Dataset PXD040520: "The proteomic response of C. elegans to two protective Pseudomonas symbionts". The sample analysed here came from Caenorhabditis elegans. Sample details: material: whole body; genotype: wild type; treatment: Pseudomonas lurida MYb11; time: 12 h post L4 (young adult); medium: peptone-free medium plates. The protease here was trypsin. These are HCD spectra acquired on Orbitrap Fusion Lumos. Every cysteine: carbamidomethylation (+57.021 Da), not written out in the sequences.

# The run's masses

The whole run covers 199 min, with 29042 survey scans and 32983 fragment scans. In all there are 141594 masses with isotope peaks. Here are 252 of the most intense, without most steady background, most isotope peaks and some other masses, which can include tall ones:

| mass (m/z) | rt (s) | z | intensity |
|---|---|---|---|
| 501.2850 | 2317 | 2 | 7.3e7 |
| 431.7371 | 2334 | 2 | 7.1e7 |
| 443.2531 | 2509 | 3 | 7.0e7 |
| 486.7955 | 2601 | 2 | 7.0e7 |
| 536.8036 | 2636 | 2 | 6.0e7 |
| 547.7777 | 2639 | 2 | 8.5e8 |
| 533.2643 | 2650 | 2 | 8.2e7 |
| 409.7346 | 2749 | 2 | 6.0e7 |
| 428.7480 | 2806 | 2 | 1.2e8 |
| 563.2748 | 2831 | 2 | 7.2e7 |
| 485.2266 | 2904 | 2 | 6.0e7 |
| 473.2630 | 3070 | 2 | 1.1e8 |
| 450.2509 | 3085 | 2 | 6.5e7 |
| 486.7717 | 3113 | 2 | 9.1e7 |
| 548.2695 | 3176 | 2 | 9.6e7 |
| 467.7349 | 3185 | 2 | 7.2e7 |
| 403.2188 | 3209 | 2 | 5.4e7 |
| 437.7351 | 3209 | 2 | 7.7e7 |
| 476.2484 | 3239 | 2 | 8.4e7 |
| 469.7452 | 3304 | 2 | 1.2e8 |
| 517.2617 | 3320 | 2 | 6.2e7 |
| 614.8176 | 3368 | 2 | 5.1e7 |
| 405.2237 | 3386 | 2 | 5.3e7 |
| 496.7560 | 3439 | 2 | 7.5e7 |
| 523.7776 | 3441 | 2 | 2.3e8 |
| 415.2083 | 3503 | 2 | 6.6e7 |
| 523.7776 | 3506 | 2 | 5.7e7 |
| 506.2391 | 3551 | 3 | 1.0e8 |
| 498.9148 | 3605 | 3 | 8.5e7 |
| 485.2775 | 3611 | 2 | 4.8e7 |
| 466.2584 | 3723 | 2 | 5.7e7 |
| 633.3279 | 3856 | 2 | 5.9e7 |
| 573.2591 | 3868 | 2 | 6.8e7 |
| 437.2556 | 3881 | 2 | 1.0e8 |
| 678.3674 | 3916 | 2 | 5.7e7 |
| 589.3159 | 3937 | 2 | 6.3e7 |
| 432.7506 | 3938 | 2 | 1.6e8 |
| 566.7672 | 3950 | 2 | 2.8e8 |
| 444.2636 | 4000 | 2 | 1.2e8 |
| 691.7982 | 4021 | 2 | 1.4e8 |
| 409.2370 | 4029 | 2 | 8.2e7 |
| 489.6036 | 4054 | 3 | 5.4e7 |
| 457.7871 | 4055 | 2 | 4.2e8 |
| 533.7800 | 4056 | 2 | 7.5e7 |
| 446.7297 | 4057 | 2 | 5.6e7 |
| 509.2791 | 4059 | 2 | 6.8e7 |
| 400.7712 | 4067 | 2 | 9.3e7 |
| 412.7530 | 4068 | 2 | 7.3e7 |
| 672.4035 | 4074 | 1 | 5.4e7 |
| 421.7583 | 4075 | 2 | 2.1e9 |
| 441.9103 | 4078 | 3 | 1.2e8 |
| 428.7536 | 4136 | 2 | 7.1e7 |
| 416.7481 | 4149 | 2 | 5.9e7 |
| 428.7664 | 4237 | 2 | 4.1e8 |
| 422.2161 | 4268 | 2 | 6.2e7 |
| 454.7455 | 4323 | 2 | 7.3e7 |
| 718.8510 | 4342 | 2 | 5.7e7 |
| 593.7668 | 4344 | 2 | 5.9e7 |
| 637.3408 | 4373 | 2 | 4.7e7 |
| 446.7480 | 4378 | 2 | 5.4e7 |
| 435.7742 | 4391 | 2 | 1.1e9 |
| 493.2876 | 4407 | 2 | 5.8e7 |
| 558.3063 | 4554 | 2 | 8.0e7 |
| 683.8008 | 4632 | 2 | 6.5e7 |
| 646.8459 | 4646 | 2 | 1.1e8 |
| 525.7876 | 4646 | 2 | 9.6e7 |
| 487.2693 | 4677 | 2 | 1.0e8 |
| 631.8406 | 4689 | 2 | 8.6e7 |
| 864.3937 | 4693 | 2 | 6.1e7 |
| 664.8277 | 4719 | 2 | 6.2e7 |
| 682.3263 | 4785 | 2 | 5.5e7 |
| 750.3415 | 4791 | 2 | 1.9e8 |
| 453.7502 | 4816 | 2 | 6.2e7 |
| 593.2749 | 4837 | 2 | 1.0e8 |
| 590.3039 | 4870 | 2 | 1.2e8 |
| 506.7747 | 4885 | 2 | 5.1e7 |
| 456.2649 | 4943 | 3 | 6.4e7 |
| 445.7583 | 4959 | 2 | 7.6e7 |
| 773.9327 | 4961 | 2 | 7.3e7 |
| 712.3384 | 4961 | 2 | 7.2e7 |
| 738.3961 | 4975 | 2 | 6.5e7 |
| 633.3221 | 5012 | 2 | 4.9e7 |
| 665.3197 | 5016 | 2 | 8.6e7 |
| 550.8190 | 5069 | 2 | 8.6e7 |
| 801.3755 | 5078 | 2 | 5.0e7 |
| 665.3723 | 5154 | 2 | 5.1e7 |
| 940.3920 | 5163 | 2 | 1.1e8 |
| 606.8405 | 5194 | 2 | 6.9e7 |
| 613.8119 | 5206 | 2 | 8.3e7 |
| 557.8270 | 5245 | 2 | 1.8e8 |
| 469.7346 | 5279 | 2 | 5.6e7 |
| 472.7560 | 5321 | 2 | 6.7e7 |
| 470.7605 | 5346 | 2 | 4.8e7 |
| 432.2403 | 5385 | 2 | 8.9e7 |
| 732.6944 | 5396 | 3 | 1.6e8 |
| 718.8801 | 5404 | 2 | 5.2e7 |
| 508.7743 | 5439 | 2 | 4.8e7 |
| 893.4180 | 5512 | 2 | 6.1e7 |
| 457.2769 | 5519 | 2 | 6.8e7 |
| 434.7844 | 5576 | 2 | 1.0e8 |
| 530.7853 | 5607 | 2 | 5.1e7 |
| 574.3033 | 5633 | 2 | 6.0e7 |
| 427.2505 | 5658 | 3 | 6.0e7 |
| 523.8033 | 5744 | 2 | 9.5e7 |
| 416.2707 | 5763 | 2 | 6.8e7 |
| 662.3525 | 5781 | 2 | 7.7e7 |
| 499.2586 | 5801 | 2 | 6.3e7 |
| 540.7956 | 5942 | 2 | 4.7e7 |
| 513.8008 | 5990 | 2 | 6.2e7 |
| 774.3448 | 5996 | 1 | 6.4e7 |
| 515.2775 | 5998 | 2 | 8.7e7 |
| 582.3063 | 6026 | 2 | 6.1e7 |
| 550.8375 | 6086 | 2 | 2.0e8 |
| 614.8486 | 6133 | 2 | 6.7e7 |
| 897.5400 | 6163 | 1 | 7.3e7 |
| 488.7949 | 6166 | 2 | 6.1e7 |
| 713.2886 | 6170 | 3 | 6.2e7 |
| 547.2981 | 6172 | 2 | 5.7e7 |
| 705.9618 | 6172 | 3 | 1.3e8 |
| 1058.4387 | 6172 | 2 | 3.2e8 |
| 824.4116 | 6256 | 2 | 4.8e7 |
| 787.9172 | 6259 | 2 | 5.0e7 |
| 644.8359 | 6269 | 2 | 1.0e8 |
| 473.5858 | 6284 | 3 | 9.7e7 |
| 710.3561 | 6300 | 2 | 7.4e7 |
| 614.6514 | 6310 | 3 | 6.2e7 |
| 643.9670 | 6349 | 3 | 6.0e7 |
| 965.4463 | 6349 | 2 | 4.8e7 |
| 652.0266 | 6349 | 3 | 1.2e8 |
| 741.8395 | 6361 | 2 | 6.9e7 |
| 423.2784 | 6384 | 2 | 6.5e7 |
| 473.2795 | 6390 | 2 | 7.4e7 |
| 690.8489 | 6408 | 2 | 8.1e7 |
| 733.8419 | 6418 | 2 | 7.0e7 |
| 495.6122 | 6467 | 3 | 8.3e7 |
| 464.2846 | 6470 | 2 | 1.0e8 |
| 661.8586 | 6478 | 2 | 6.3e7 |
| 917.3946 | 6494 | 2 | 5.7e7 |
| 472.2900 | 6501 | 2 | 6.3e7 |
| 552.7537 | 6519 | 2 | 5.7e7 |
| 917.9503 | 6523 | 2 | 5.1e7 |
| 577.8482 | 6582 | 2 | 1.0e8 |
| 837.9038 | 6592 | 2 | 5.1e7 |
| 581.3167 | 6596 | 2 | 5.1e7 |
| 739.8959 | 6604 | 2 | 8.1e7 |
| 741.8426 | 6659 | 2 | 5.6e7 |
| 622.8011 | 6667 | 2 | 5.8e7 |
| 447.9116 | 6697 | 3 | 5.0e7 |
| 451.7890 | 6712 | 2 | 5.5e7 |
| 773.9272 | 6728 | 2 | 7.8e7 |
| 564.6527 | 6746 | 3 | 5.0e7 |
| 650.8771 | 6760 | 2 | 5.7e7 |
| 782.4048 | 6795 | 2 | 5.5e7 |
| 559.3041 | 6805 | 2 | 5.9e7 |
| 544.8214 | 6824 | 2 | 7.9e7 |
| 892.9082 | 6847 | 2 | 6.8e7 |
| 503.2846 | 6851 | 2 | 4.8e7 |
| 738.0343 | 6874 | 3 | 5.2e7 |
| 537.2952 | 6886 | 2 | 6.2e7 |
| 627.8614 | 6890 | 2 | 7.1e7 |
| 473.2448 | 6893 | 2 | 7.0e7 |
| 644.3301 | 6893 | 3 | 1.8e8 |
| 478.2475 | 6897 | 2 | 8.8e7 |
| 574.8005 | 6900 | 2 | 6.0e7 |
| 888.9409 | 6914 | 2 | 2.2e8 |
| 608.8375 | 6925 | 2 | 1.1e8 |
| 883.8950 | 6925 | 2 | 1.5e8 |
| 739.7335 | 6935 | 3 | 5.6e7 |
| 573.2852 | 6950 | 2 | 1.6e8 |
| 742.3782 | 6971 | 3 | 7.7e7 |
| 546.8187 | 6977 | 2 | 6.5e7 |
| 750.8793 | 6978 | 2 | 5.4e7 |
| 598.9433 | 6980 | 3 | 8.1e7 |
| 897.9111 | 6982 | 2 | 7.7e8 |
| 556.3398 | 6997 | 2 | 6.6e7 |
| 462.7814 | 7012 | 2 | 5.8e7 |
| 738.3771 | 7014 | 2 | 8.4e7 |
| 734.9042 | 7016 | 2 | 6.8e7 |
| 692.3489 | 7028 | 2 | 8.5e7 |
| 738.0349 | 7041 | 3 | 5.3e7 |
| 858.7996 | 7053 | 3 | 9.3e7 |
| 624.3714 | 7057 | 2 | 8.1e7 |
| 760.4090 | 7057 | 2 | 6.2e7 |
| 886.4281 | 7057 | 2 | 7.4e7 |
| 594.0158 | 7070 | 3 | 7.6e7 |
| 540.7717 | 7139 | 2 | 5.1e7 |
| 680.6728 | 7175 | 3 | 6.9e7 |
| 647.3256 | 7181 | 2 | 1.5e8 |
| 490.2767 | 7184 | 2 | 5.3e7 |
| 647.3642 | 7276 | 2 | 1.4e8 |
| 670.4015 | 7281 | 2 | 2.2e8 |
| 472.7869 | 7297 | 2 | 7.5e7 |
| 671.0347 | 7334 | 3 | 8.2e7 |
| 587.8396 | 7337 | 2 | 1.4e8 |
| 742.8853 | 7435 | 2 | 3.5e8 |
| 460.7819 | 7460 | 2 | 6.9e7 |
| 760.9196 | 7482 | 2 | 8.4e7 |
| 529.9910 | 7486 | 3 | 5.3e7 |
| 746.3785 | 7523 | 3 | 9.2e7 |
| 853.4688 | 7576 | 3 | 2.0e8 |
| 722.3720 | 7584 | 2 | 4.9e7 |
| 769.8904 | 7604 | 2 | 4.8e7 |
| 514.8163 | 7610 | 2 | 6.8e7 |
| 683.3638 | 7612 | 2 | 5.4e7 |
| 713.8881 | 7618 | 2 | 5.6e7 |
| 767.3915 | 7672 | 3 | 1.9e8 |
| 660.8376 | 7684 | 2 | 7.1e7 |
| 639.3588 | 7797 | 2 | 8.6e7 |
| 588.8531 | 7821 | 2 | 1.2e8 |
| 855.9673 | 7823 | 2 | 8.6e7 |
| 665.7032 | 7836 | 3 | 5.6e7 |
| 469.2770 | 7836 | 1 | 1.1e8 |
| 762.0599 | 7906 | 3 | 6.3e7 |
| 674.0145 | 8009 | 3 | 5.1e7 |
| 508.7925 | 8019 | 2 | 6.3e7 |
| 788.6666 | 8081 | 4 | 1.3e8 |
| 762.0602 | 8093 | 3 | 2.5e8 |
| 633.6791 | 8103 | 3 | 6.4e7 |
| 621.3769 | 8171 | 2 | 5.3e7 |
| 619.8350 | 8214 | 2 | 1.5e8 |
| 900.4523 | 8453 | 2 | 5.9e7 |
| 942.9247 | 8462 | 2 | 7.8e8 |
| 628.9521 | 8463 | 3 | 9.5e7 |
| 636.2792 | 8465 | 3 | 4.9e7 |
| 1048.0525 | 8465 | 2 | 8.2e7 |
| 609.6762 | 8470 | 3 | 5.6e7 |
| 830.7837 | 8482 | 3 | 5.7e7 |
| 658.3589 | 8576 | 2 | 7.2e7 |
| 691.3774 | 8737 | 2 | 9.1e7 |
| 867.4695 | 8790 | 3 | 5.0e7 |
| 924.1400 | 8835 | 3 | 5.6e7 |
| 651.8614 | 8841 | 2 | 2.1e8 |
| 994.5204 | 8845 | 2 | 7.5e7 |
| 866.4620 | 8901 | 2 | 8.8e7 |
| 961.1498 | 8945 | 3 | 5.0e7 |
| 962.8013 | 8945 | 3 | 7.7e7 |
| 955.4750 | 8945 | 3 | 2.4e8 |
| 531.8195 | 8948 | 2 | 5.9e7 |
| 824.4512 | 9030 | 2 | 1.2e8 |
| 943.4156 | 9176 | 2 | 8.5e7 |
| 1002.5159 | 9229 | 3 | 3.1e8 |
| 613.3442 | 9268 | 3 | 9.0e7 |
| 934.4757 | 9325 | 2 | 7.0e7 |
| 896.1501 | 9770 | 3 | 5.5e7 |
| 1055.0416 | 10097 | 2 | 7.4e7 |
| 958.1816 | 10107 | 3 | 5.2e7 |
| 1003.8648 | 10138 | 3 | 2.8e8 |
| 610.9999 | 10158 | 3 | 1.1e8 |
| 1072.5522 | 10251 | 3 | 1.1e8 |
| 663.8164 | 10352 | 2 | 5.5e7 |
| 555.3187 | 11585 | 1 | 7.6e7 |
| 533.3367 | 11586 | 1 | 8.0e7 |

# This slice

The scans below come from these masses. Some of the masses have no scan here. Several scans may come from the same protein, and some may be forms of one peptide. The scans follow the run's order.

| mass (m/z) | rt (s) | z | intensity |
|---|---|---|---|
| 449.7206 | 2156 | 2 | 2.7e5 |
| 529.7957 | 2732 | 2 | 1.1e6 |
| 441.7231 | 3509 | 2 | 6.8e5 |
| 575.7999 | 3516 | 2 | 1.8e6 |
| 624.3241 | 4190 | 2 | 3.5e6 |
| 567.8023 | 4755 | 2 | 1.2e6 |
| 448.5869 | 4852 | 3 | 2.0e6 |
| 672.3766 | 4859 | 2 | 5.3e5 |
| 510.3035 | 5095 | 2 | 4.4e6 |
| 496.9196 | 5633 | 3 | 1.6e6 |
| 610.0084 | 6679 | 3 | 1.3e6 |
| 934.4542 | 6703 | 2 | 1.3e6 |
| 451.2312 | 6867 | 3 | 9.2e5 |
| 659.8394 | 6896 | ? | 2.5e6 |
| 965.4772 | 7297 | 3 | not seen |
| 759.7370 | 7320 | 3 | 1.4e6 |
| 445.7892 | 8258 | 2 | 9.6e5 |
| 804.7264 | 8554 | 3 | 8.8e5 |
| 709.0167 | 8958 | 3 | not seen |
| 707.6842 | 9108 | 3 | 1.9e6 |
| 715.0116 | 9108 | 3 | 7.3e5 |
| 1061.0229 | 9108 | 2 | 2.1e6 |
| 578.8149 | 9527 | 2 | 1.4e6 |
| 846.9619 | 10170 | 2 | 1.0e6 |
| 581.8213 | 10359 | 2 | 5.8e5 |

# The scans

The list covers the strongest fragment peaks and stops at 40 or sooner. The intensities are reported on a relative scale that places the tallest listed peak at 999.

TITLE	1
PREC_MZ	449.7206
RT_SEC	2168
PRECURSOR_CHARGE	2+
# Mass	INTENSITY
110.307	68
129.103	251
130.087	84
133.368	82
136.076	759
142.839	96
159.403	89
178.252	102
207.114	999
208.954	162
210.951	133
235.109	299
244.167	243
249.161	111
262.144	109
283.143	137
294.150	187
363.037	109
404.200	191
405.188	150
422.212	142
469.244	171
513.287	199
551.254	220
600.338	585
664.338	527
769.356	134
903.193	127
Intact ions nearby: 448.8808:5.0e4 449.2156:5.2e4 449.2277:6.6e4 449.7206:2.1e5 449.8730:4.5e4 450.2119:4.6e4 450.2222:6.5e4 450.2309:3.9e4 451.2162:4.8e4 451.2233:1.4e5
Candidate: AYLEQM[+15.9949]K (confidence 99%)
Protein: Sodium/potassium-transporting ATPase subunit beta-1 (nkb-1, Q93235)
Explained peaks: {"y1-H2O": 129.103, "y1-NH3": 130.087, "immonium Y": 136.076, "a2": 207.114, "b2": 235.109, "y2": 294.150, "y3-H2O": 404.200, "y3-NH3": 405.188, "y3": 422.212, "y4": 551.254, "y5-CH4SO": 600.338, "y5": 664.338}

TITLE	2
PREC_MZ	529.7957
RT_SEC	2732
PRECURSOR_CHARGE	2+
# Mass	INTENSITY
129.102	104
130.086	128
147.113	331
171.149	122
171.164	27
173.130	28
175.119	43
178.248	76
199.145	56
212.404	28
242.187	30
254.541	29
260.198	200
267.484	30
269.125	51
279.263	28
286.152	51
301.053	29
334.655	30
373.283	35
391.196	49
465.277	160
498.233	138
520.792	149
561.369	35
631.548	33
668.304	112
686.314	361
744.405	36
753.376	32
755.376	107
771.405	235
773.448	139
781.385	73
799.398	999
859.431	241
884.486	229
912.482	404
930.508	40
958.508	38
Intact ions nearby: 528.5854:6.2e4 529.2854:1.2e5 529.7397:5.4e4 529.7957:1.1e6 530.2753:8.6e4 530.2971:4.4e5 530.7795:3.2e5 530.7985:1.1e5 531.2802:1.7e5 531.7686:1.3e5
Candidate: ERPDSTLIK (confidence 99%)
Protein: Sodium/potassium-transporting ATPase subunit beta-1 (nkb-1, Q93235)
Explained peaks: {"y1-H2O": 129.102, "y1-NH3": 130.086, "y1": 147.113, "y2-H2O": 242.187, "y2": 260.198, "b2-NH3": 269.125, "b2": 286.152, "b6-H2O++": 334.655, "y3": 373.283, "b7-H2O++": 391.196, "y8++": 465.277, "b4": 498.233, "parent-H2O++": 520.792, "y5": 561.369, "b6-H2O": 668.304, "b6": 686.314, "a7": 771.405, "y7": 773.448, "b7-H2O": 781.385, "b7": 799.398, "a8": 884.486, "b8": 912.482}

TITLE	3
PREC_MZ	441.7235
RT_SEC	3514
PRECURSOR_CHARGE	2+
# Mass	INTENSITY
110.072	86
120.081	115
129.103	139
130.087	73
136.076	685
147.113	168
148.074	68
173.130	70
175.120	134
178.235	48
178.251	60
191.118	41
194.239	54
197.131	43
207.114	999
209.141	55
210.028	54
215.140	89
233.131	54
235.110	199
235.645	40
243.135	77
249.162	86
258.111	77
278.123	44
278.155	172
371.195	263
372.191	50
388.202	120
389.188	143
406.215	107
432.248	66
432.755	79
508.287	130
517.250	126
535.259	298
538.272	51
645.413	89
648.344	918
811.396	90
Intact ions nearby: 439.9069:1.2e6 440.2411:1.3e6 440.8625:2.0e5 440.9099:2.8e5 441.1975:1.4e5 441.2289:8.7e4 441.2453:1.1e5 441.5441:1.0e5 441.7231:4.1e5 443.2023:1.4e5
Against scan 1, the neutral mass is about 15.99 Da lighter. Recurring here: that scan's b2. Shifted by that mass: scan 1's y2 to 278.155, y3 to 406.215, y4 to 535.259, y5 to 648.344.
Candidate: AYLEQMK (confidence 99%)
Protein: Sodium/potassium-transporting ATPase subunit beta-1 (nkb-1, Q93235)
Explained peaks: {"y1-H2O": 129.103, "y1-NH3": 130.087, "immonium Y": 136.076, "y1": 147.113, "a2": 207.114, "int. LE-CO": 215.140, "b2": 235.110, "int. LE": 243.135, "int. EQ": 258.111, "y2": 278.155, "int. LEQ": 371.195, "y3-H2O": 388.202, "y3-NH3": 389.188, "y3": 406.215, "y4-H2O": 517.250, "y4": 535.259, "y5": 648.344}

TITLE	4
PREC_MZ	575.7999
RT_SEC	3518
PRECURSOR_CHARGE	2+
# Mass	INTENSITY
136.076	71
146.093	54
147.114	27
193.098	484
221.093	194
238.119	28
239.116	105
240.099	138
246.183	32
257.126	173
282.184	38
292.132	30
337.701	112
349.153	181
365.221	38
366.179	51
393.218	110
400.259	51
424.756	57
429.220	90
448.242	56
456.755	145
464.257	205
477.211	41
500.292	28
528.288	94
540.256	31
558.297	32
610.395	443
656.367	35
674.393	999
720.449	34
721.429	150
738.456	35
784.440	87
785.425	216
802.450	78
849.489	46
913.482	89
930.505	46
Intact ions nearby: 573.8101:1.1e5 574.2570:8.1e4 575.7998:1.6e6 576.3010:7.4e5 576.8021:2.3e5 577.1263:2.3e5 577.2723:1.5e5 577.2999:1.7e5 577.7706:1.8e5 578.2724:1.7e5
Candidate: GYQQPIAM[+15.9949]VK (confidence 99%)
Protein: Sodium/potassium-transporting ATPase subunit beta-1 (nkb-1, Q93235)
Explained peaks: {"immonium Y": 136.076, "y1": 147.114, "a2": 193.098, "b2": 221.093, "y2": 246.183, "int. QQ": 257.126, "int. PIA": 282.184, "int. YQ": 292.132, "y6++": 337.701, "b3": 349.153, "y3": 393.218, "y4-CH4SO": 400.259, "int. PIAM[+15.9949]": 429.220, "y4": 464.257, "b4": 477.211, "int. PIAM[+15.9949]V": 528.288, "y6-CH4SO": 610.395, "y6": 674.393, "y7-CH4SO": 738.456, "y7-NH3": 785.425, "y7": 802.450, "y8-NH3": 913.482, "y8": 930.505}

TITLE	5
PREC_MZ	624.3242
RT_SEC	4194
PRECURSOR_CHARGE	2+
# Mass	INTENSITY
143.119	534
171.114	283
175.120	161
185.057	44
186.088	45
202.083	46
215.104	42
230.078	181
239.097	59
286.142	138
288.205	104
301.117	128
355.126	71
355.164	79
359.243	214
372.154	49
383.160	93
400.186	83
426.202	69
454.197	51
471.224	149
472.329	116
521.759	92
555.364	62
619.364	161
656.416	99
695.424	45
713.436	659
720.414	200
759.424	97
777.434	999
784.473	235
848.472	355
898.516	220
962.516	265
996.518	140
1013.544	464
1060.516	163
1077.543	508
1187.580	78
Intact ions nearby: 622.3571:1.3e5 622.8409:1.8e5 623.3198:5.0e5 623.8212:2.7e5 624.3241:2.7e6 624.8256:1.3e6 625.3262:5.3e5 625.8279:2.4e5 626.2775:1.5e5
Candidate: AVDNAGTM[+15.9949]IAIR (confidence 99%)
Protein: Proteasome subunit alpha type-3 (pas-7, Q09583)
Explained peaks: {"a2": 143.119, "b2": 171.114, "y1": 175.120, "int. NA": 186.088, "int. DN-CO": 202.083, "int. VD": 215.104, "int. DN": 230.078, "b3": 286.142, "y2": 288.205, "int. DNA": 301.117, "y3": 359.243, "b4-NH3": 383.160, "b4": 400.186, "b5-NH3": 454.197, "b5": 471.224, "y4": 472.329, "y5-CH4SO": 555.364, "y5": 619.364, "y6-CH4SO": 656.416, "y7-CH4SO": 713.436, "y6": 720.414, "y7-H2O": 759.424, "y7": 777.434, "y8-CH4SO": 784.473, "y8": 848.472, "y9-CH4SO": 898.516, "y9": 962.516, "y10-CH4SO": 1013.544, "y10-NH3": 1060.516, "y10": 1077.543}

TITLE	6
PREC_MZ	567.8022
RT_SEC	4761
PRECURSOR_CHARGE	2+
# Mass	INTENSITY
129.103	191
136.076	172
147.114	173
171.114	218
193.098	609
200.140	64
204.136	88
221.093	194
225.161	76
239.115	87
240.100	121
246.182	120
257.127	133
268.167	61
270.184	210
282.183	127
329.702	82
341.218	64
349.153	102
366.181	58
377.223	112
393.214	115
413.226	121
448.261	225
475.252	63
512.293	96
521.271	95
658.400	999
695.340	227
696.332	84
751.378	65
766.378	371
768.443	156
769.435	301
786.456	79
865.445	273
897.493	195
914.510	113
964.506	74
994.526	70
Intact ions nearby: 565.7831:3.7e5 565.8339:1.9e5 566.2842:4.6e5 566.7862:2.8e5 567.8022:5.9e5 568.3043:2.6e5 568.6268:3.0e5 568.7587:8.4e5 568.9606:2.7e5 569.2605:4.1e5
Against scan 4, this peptide measures about 16.00 Da lighter. The peaks in common include scan 4's b2, b3, y1 and y2. Shifted by that mass, divided by the ion's charge: scan 4's y3 to 377.223, y4 to 448.261, y6 to 658.400, y6++ to 329.702, y7 to 786.456.
Candidate: GYQQPIAMVK (confidence 99%)
Protein: Sodium/potassium-transporting ATPase subunit beta-1 (nkb-1, Q93235)
Explained peaks: {"y1-H2O": 129.103, "immonium Y": 136.076, "y1": 147.114, "a2": 193.098, "b2": 221.093, "y2": 246.182, "int. QQ": 257.127, "int. PIA": 282.183, "y6++": 329.702, "b3": 349.153, "y3": 377.223, "int. PIAM": 413.226, "y4": 448.261, "int. PIAMV": 512.293, "y6": 658.400, "y7-NH3": 769.435, "y7": 786.456, "y8-NH3": 897.493, "y8": 914.510}

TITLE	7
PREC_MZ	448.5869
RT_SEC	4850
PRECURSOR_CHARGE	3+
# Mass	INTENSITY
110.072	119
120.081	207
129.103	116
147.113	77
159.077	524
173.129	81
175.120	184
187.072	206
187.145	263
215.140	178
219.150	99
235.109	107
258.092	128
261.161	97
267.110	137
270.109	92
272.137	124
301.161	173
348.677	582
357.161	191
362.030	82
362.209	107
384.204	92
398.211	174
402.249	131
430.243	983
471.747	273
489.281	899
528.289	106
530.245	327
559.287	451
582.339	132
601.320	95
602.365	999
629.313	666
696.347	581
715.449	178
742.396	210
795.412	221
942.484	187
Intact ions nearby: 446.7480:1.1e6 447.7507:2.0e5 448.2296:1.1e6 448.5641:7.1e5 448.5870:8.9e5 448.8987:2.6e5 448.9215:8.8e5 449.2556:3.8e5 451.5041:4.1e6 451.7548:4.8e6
Candidate: SGKPCVIISLNR (confidence 99%)
Protein: Sodium/potassium-transporting ATPase subunit beta-1 (nkb-1, Q93235)
Explained peaks: {"y1": 175.120, "y2-NH3": 272.137, "int. PCV": 357.161, "y3": 402.249, "y4": 489.281, "b5": 530.245, "a6": 601.320, "y5": 602.365, "b6": 629.313, "y6": 715.449, "b7": 742.396}
Likely co-fragmented peptide: DATLFVHEPASR, 3+, precursor 448.23. Ions: b2 187.072, y4 430.243, y5 559.287, y6 696.347, y7 795.412, y8 942.484

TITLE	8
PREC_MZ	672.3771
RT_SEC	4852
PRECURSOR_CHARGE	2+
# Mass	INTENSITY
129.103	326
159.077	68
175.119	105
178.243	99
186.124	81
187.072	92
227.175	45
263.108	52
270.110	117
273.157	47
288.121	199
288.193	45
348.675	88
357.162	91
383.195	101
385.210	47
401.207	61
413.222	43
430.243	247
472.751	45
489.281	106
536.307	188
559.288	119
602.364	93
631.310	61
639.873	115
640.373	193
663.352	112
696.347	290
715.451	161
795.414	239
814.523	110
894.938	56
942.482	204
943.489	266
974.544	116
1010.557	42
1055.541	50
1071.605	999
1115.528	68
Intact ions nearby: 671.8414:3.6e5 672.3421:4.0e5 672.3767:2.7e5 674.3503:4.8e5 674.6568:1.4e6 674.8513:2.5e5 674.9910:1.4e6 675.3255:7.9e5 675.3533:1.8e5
Same neutral mass as scan 7, in a different charge state and at about the same time. Recurring here: scan 7's y1, y4, y5 and y6.
Candidate: SGKPCVIISLNR (confidence 99%)
Protein: Sodium/potassium-transporting ATPase subunit beta-1 (nkb-1, Q93235)
Explained peaks: {"y1": 175.119, "b3": 273.157, "int. PCV": 357.162, "y4": 489.281, "y9++": 536.307, "y5": 602.364, "y6": 715.451, "y7": 814.523, "y8": 974.544, "y9": 1071.605}
Likely co-fragmented peptide: DATLFVHEPASR, 2+, precursor 671.84. Ions: b2 187.072, b3 288.121, b4 401.207, y4 430.243, y5 559.288, y6 696.347, y7 795.414, y8 942.482

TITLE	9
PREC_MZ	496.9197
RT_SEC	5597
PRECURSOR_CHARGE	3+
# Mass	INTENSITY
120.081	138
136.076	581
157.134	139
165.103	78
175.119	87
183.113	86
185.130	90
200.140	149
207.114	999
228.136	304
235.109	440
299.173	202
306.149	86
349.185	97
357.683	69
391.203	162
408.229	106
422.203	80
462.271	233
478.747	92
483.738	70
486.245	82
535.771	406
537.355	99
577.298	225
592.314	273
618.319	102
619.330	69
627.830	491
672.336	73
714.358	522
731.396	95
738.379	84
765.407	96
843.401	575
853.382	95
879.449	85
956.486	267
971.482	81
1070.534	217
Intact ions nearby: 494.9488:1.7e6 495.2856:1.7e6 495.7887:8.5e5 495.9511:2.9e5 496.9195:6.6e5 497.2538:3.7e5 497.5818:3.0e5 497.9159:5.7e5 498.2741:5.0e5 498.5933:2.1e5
Candidate: AYALNIEHDISSR (confidence 99%)
Protein: Sodium/potassium-transporting ATPase subunit beta-1 (nkb-1, Q93235)
Explained peaks: {"immonium Y": 136.076, "int. AL-CO": 157.134, "y1": 175.119, "int. AL": 185.130, "int. LN-CO": 200.140, "a2": 207.114, "int. LN": 228.136, "b2": 235.109, "int. ALN": 299.173, "b3": 306.149, "y3": 349.185, "y6++": 357.683, "y7++": 422.203, "y4": 462.271, "y8++": 478.747, "y9++": 535.771, "y5": 577.298, "y10++": 592.314, "y11++": 627.830, "y6": 714.358, "y7": 843.401, "y8": 956.486, "y9": 1070.534}

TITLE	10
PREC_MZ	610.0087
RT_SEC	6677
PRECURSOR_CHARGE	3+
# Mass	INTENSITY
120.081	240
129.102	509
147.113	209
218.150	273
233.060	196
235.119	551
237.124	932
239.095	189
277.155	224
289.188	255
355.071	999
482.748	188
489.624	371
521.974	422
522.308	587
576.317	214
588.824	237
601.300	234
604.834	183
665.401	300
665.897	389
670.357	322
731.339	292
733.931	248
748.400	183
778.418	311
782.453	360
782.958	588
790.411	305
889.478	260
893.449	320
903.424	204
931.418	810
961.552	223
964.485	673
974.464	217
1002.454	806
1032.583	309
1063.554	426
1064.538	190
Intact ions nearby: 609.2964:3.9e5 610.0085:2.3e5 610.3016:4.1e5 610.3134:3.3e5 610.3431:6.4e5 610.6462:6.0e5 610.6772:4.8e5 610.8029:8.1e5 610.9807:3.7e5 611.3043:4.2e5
Candidate: TYPHAIIAGIDRYPLK (confidence 90%)
Protein: Large ribosomal subunit protein eL27 (rpl-27, P91914)
Explained peaks: {"y1-H2O": 129.102, "y1": 147.113, "a2": 237.124, "y13+++": 489.624, "y14+++": 521.974, "y14+++ M+1": 522.308, "y12++": 665.401, "y12++ M+1": 665.897, "y13++": 733.931, "y14++": 782.453, "y14++ M+1": 782.958, "y8": 961.552, "y9": 1032.583}

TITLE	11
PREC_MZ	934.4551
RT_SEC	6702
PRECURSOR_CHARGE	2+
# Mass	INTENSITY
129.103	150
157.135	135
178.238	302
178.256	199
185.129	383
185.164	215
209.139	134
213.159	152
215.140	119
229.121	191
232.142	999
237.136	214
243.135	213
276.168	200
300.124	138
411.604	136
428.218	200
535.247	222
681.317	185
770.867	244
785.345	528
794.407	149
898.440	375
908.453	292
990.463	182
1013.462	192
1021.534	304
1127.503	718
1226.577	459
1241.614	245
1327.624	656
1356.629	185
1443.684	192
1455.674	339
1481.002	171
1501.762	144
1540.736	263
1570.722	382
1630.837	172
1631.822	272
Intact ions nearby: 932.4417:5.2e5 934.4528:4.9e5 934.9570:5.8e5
Candidate: IDVPSDGYINLSSSSGTR (confidence 99%)
Protein: valine--tRNA ligase (vars-1, Q23360)
Explained peaks: {"b2": 229.121, "y2": 276.168, "int. PSD": 300.124, "y7": 681.317, "y15++": 770.867, "y8": 794.407, "y9": 908.453, "y10": 1021.534, "y12": 1241.614, "y13": 1356.629, "y14": 1443.684, "y15": 1540.736}

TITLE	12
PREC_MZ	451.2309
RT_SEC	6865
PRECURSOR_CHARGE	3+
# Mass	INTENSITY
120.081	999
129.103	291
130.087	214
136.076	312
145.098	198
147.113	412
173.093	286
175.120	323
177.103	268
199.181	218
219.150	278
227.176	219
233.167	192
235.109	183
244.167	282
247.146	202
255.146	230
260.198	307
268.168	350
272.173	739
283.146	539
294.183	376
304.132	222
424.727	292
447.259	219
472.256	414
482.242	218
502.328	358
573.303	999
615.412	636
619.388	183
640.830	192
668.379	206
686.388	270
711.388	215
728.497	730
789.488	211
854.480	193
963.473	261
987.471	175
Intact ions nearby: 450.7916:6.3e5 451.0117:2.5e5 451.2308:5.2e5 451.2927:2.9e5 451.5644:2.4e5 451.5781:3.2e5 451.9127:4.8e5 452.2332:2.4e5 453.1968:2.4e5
Candidate: AGFIDHNFGVFK (confidence 99%)
Protein: Ras-related GTP-binding protein C (ragc-1, G5EGB3)
Explained peaks: {"immonium F": 120.081, "y1-H2O": 129.103, "y1-NH3": 130.087, "y1": 147.113, "y2": 294.183, "y7++": 424.727, "y8++": 482.242, "y11++": 640.830, "y6": 711.388, "y8": 963.473}

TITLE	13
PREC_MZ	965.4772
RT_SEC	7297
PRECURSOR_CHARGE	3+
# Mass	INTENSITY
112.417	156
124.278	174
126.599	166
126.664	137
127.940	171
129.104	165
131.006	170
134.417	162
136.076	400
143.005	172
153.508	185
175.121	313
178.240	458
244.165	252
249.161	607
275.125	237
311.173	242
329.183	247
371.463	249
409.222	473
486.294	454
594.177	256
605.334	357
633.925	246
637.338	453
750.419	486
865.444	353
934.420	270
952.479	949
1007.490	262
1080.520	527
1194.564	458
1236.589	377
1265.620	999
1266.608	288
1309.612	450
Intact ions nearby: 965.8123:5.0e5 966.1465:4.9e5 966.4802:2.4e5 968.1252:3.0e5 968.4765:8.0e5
Candidate: IYSGALLIDHASDSSVANQSDIEVAYR (confidence 90%)
Protein: Acyl-CoA dehydrogenase family member 11 (acdh-11, Q9XWZ2)
Explained peaks: {"immonium Y": 136.076, "y1": 175.121, "a2": 249.161, "int. SGAL": 329.183, "y3": 409.222, "b6": 605.334, "y5": 637.338, "y6": 750.419, "y7": 865.444, "y8": 952.479, "y10": 1194.564, "y11": 1265.620}

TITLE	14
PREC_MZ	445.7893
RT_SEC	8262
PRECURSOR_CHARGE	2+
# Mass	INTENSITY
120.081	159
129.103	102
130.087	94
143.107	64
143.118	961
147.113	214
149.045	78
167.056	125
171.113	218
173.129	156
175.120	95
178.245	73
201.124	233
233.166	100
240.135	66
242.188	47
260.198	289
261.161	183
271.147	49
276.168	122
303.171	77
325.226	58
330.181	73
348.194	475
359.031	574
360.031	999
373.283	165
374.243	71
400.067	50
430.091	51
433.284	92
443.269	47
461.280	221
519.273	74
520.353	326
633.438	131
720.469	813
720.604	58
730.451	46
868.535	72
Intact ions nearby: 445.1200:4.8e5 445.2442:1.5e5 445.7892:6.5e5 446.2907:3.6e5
Candidate: GLSLFLLK (confidence 99%)
Protein: Acyl-CoA dehydrogenase family member 11 (acdh-11, Q9XWZ2)
Explained peaks: {"immonium F": 120.081, "y1-H2O": 129.103, "y1-NH3": 130.087, "a2": 143.118, "y1": 147.113, "b2": 171.113, "int. LS-CO": 173.129, "int. LS": 201.124, "int. LF-CO": 233.166, "b3-H2O": 240.135, "y2-H2O": 242.188, "y2": 260.198, "int. LF": 261.161, "int. SLF-H2O": 330.181, "int. SLF": 348.194, "y3": 373.283, "int. LFL": 374.243, "int. LSLF": 461.280, "y4": 520.353, "y5": 633.438, "y6": 720.469}

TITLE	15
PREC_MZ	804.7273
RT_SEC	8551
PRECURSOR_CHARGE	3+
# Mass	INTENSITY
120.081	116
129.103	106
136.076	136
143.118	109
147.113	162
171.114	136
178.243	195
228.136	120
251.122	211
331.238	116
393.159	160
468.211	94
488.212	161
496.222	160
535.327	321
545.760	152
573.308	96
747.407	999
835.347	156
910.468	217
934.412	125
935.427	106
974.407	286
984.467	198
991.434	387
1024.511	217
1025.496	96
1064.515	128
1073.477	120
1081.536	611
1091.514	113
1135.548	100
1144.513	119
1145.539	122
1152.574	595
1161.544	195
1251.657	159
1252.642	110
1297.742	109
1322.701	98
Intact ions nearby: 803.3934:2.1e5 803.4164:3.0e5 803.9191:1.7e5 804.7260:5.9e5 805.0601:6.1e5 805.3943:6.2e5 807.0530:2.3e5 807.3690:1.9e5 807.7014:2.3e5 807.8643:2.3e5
Candidate: MFNVNDNVGVAVAGNYPDGFALK (confidence 99%)
Protein: Proteasome subunit alpha type-3 (pas-7, Q09583)
Explained peaks: {"immonium F": 120.081, "y1-H2O": 129.103, "immonium Y": 136.076, "int. VA-CO": 143.118, "y1": 147.113, "int. VA": 171.114, "int. GVA": 228.136, "a2": 251.122, "y3": 331.238, "b3": 393.159, "y5": 535.327, "y7": 747.407, "b7": 835.347, "y8": 910.468, "b8": 934.412, "b9-NH3": 974.407, "b9": 991.434, "y9": 1024.511, "y10-NH3": 1064.515, "b10-NH3": 1073.477, "y10": 1081.536, "y11-NH3": 1135.548, "b11-NH3": 1144.513, "y11": 1152.574, "b11": 1161.544, "y12": 1251.657}

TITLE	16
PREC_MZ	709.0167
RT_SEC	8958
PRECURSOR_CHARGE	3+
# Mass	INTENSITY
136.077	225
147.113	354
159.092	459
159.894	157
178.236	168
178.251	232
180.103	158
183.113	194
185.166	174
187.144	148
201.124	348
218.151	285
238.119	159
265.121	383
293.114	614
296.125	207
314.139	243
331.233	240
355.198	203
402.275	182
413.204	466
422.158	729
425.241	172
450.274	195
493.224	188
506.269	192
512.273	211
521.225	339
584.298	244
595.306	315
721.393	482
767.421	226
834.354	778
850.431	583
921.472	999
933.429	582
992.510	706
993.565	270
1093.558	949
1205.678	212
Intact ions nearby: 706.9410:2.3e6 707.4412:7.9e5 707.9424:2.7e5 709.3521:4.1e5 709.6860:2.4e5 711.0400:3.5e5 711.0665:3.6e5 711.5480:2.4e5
Candidate: YEEVPSEVVTAAEEW[+3.9949]AIAK (confidence 90%)
Protein: Proteasome subunit alpha type-3 (pas-7, Q09583)
Explained peaks: {"immonium Y": 136.077, "y1": 147.113, "immonium W": 159.092, "y2-NH3": 201.124, "y2": 218.151, "a2": 265.121, "b2": 293.114, "y3": 331.233, "y4": 402.275, "int. EVPS": 413.204, "b3": 422.158, "int. PSEVV": 512.273, "b4": 521.225, "y6": 721.393, "b7": 834.354, "y7": 850.431, "y8": 921.472, "b8": 933.429, "y9": 992.510, "y10": 1093.558}

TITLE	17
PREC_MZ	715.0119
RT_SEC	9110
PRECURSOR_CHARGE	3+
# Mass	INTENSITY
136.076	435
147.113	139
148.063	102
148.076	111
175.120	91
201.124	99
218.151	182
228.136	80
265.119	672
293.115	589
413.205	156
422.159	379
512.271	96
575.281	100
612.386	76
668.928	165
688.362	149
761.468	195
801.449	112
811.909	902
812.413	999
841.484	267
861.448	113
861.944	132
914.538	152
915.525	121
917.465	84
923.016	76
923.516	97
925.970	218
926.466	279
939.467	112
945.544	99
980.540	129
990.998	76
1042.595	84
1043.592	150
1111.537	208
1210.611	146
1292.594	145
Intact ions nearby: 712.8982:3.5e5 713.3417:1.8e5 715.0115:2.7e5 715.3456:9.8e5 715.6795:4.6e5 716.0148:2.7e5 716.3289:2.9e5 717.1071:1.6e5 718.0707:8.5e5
Candidate: YEEVPSEVVTAAEEWAIAK plus a sodium ion in place of a proton (+21.982 Da), site not determined (confidence 40%)
Protein: Proteasome subunit alpha type-3 (pas-7, Q09583), if the peptide is right
Explained peaks: {"immonium Y": 136.076, "y1": 147.113, "y2-NH3": 201.124, "y2": 218.151, "a2": 265.119, "b2": 293.115, "int. EVPS": 413.205, "b3": 422.159, "int. PSEVV": 512.271, "y15++": 811.909, "y15++ M+1": 812.413, "y16++": 861.448, "y16++ M+1": 861.944, "y17-NH3++": 917.465, "y17++": 925.970, "y17++ M+1": 926.466, "y8": 939.467, "y10": 1111.537, "y11": 1210.611}

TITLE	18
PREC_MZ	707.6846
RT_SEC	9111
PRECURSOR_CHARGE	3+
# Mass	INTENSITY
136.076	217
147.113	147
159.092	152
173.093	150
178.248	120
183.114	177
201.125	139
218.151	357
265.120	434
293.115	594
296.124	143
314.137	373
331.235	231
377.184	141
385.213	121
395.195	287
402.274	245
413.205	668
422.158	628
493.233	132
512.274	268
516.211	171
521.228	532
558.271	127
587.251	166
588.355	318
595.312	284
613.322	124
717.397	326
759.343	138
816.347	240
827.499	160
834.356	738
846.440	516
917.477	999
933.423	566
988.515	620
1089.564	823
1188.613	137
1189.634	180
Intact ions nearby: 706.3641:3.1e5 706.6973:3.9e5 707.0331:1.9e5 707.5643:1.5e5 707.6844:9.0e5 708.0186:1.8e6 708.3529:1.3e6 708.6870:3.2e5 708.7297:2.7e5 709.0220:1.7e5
Compared with scan 16, this peptide measures about 4.00 Da lighter. Shared peaks include that scan's b3, b4, b7, b8, y1, y2, y3 and y4. Moved by the same mass: scan 16's y6 to 717.397, y7 to 846.440, y8 to 917.477, y9 to 988.515, y10 to 1089.564.
Candidate: YEEVPSEVVTAAEEWAIAK (confidence 99%)
Protein: Proteasome subunit alpha type-3 (pas-7, Q09583)
Explained peaks: {"immonium Y": 136.076, "y1": 147.113, "immonium W": 159.092, "int. TA": 173.093, "y2-NH3": 201.125, "y2": 218.151, "a2": 265.120, "b2": 293.115, "int. PSE-H2O": 296.124, "int. PSE": 314.137, "y3": 331.235, "y4": 402.274, "int. EVPS": 413.205, "b3": 422.158, "a4": 493.233, "int. PSEVV": 512.274, "int. AEEW": 516.211, "b4": 521.228, "y5": 588.355, "int. PSEVVT": 613.322, "y6": 717.397, "b7-H2O": 816.347, "b7": 834.356, "y7": 846.440, "y8": 917.477, "b8": 933.423, "y9": 988.515, "y10": 1089.564}

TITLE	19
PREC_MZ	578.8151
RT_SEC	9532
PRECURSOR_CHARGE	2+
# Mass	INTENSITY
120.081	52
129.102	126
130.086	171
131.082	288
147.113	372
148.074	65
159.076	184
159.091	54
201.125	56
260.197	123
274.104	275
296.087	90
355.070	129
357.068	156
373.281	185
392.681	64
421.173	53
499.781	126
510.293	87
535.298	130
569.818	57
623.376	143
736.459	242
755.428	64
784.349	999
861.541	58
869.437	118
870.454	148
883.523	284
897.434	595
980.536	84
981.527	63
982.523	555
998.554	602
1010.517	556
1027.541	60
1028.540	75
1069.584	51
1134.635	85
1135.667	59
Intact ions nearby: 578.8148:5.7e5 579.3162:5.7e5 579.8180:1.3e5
Candidate: SADFLLDLLK, carrying a sodium ion in place of a proton (+21.982 Da) at an undetermined site (confidence 90%)
Protein: Large ribosomal subunit protein uL22 (rpl-17, Q9BL19)
Explained peaks: {"immonium F": 120.081, "y1-H2O": 129.102, "y1-NH3": 130.086, "a2": 131.082, "y1": 147.113, "b2": 159.076, "y2": 260.197, "b3": 274.104, "y3": 373.281, "b4": 421.173, "y8++": 499.781, "y4": 510.293, "y9++": 535.298, "y5": 623.376, "y6": 736.459, "b7": 784.349, "a8": 869.437, "y7": 883.523, "b8": 897.434, "y8-H2O": 980.536, "y8-NH3": 981.527, "a9": 982.523, "y8": 998.554, "b9": 1010.517, "y9": 1069.584}

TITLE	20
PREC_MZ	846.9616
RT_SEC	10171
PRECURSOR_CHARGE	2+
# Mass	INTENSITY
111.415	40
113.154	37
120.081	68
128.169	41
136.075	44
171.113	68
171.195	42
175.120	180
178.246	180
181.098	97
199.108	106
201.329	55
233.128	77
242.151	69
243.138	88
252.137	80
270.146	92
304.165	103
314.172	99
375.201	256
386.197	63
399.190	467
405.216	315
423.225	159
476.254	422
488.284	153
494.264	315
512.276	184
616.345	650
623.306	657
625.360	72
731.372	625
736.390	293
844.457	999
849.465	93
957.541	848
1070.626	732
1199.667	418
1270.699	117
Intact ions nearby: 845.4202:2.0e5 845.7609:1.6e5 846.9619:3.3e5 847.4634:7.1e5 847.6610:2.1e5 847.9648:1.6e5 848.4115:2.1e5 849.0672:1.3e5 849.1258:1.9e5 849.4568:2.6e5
Candidate: [-17.0265]-QLPTAELLLDGAIAER (confidence 99%)
Protein: Acyl-CoA dehydrogenase family member 11 (acdh-11, Q9XWZ2)
Explained peaks: {"int. PT-CO": 171.113, "y1": 175.120, "int. PT-H2O": 181.098, "int. PT": 199.108, "int. GAI": 242.151, "int. PTA-H2O": 252.137, "int. PTA": 270.146, "y2": 304.165, "int. AEL": 314.172, "y3": 375.201, "int. PTAE": 399.190, "b4-H2O": 405.216, "b4": 423.225, "b5-H2O": 476.254, "y4": 488.284, "b5": 494.264, "int. PTAEL": 512.276, "y6": 616.345, "b6": 623.306, "int. PTAELL": 625.360, "y7": 731.372, "b7": 736.390, "y8": 844.457, "y9": 957.541, "y10": 1070.626, "y11": 1199.667, "y12": 1270.699}

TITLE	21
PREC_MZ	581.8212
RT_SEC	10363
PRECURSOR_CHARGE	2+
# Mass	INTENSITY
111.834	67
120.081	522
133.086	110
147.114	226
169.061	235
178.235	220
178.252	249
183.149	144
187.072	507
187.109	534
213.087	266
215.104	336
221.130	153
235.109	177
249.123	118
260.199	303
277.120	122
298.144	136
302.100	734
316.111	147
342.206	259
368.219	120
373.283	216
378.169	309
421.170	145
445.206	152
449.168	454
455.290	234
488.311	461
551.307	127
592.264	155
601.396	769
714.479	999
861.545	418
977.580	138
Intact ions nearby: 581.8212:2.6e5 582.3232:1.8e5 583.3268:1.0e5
Compared with scan 19, this peptide measures about 6.01 Da heavier. Recurring here: scan 19's y1, y2 and y3.
Candidate: [+27.9949]-SADFLLDLLK (confidence 90%)
Protein: Large ribosomal subunit protein uL22 (rpl-17, Q9BL19)
Explained peaks: {"immonium F": 120.081, "y1": 147.114, "b2-H2O": 169.061, "b2": 187.072, "y2": 260.199, "b3": 302.100, "int. LLD": 342.206, "y3": 373.283, "b4": 449.168, "int. LLDL": 455.290, "y4": 488.311, "y5": 601.396, "y6": 714.479, "y7": 861.545}

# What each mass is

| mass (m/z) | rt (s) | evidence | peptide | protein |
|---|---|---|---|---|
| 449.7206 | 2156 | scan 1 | AYLEQM[+15.9949]K | nkb-1 |
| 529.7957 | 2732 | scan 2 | ERPDSTLIK | nkb-1 |
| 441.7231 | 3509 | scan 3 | AYLEQMK | nkb-1 |
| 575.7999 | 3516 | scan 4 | GYQQPIAM[+15.9949]VK | nkb-1 |
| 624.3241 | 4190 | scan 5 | AVDNAGTM[+15.9949]IAIR | pas-7 |
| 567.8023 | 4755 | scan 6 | GYQQPIAMVK | nkb-1 |
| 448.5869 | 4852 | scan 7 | SGKPCVIISLNR | nkb-1 |
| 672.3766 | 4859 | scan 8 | SGKPCVIISLNR | nkb-1 |
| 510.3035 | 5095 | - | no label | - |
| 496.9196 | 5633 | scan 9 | AYALNIEHDISSR | nkb-1 |
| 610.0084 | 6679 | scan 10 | TYPHAIIAGIDRYPLK | rpl-27 |
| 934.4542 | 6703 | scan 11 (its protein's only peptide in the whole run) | IDVPSDGYINLSSSSGTR | vars-1 (rests on one peptide) |
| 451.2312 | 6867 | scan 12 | AGFIDHNFGVFK | ragc-1 |
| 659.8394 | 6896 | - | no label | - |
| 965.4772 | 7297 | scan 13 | IYSGALLIDHASDSSVANQSDIEVAYR | acdh-11 |
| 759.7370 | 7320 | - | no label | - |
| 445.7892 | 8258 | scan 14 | GLSLFLLK | acdh-11 |
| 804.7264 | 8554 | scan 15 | MFNVNDNVGVAVAGNYPDGFALK | pas-7 |
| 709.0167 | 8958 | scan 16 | YEEVPSEVVTAAEEW[+3.9949]AIAK | pas-7 |
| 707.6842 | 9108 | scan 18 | YEEVPSEVVTAAEEWAIAK | pas-7 |
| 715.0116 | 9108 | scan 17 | YEEVPSEVVTAAEEWAIAK + a sodium ion in place of a proton (+21.982 Da) (site open) (only a guess) | pas-7, if the peptide is right |
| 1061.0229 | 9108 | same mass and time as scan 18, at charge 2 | YEEVPSEVVTAAEEWAIAK | pas-7 |
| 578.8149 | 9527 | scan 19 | SADFLLDLLK, carrying a sodium ion in place of a proton (+21.982 Da) at an undetermined site | rpl-17 |
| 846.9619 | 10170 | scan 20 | [-17.0265]-QLPTAELLLDGAIAER | acdh-11 |
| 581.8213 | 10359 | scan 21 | [+27.9949]-SADFLLDLLK | rpl-17 |

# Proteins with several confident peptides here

- Scans 1, 2, 3, 4, 6, 7, 8 and 9: 5 peptides of Sodium/potassium-transporting ATPase subunit beta-1 (nkb-1, Q93235). These scans cover residues 106-114, 125-131, 186-197, 262-271 and 287-299 of its 320 residues.
- Scans 5, 15, 16 and 18: 3 peptides of Proteasome subunit alpha type-3 (pas-7, Q09583). These scans cover residues 30-41, 67-89 and 224-242 of its 250 residues. Scan 17 may belong here too.
- Scans 13, 14 and 20: 3 peptides of Acyl-CoA dehydrogenase family member 11 (acdh-11, Q9XWZ2). These scans cover residues 269-276, 300-315 and 552-578 of its 617 residues.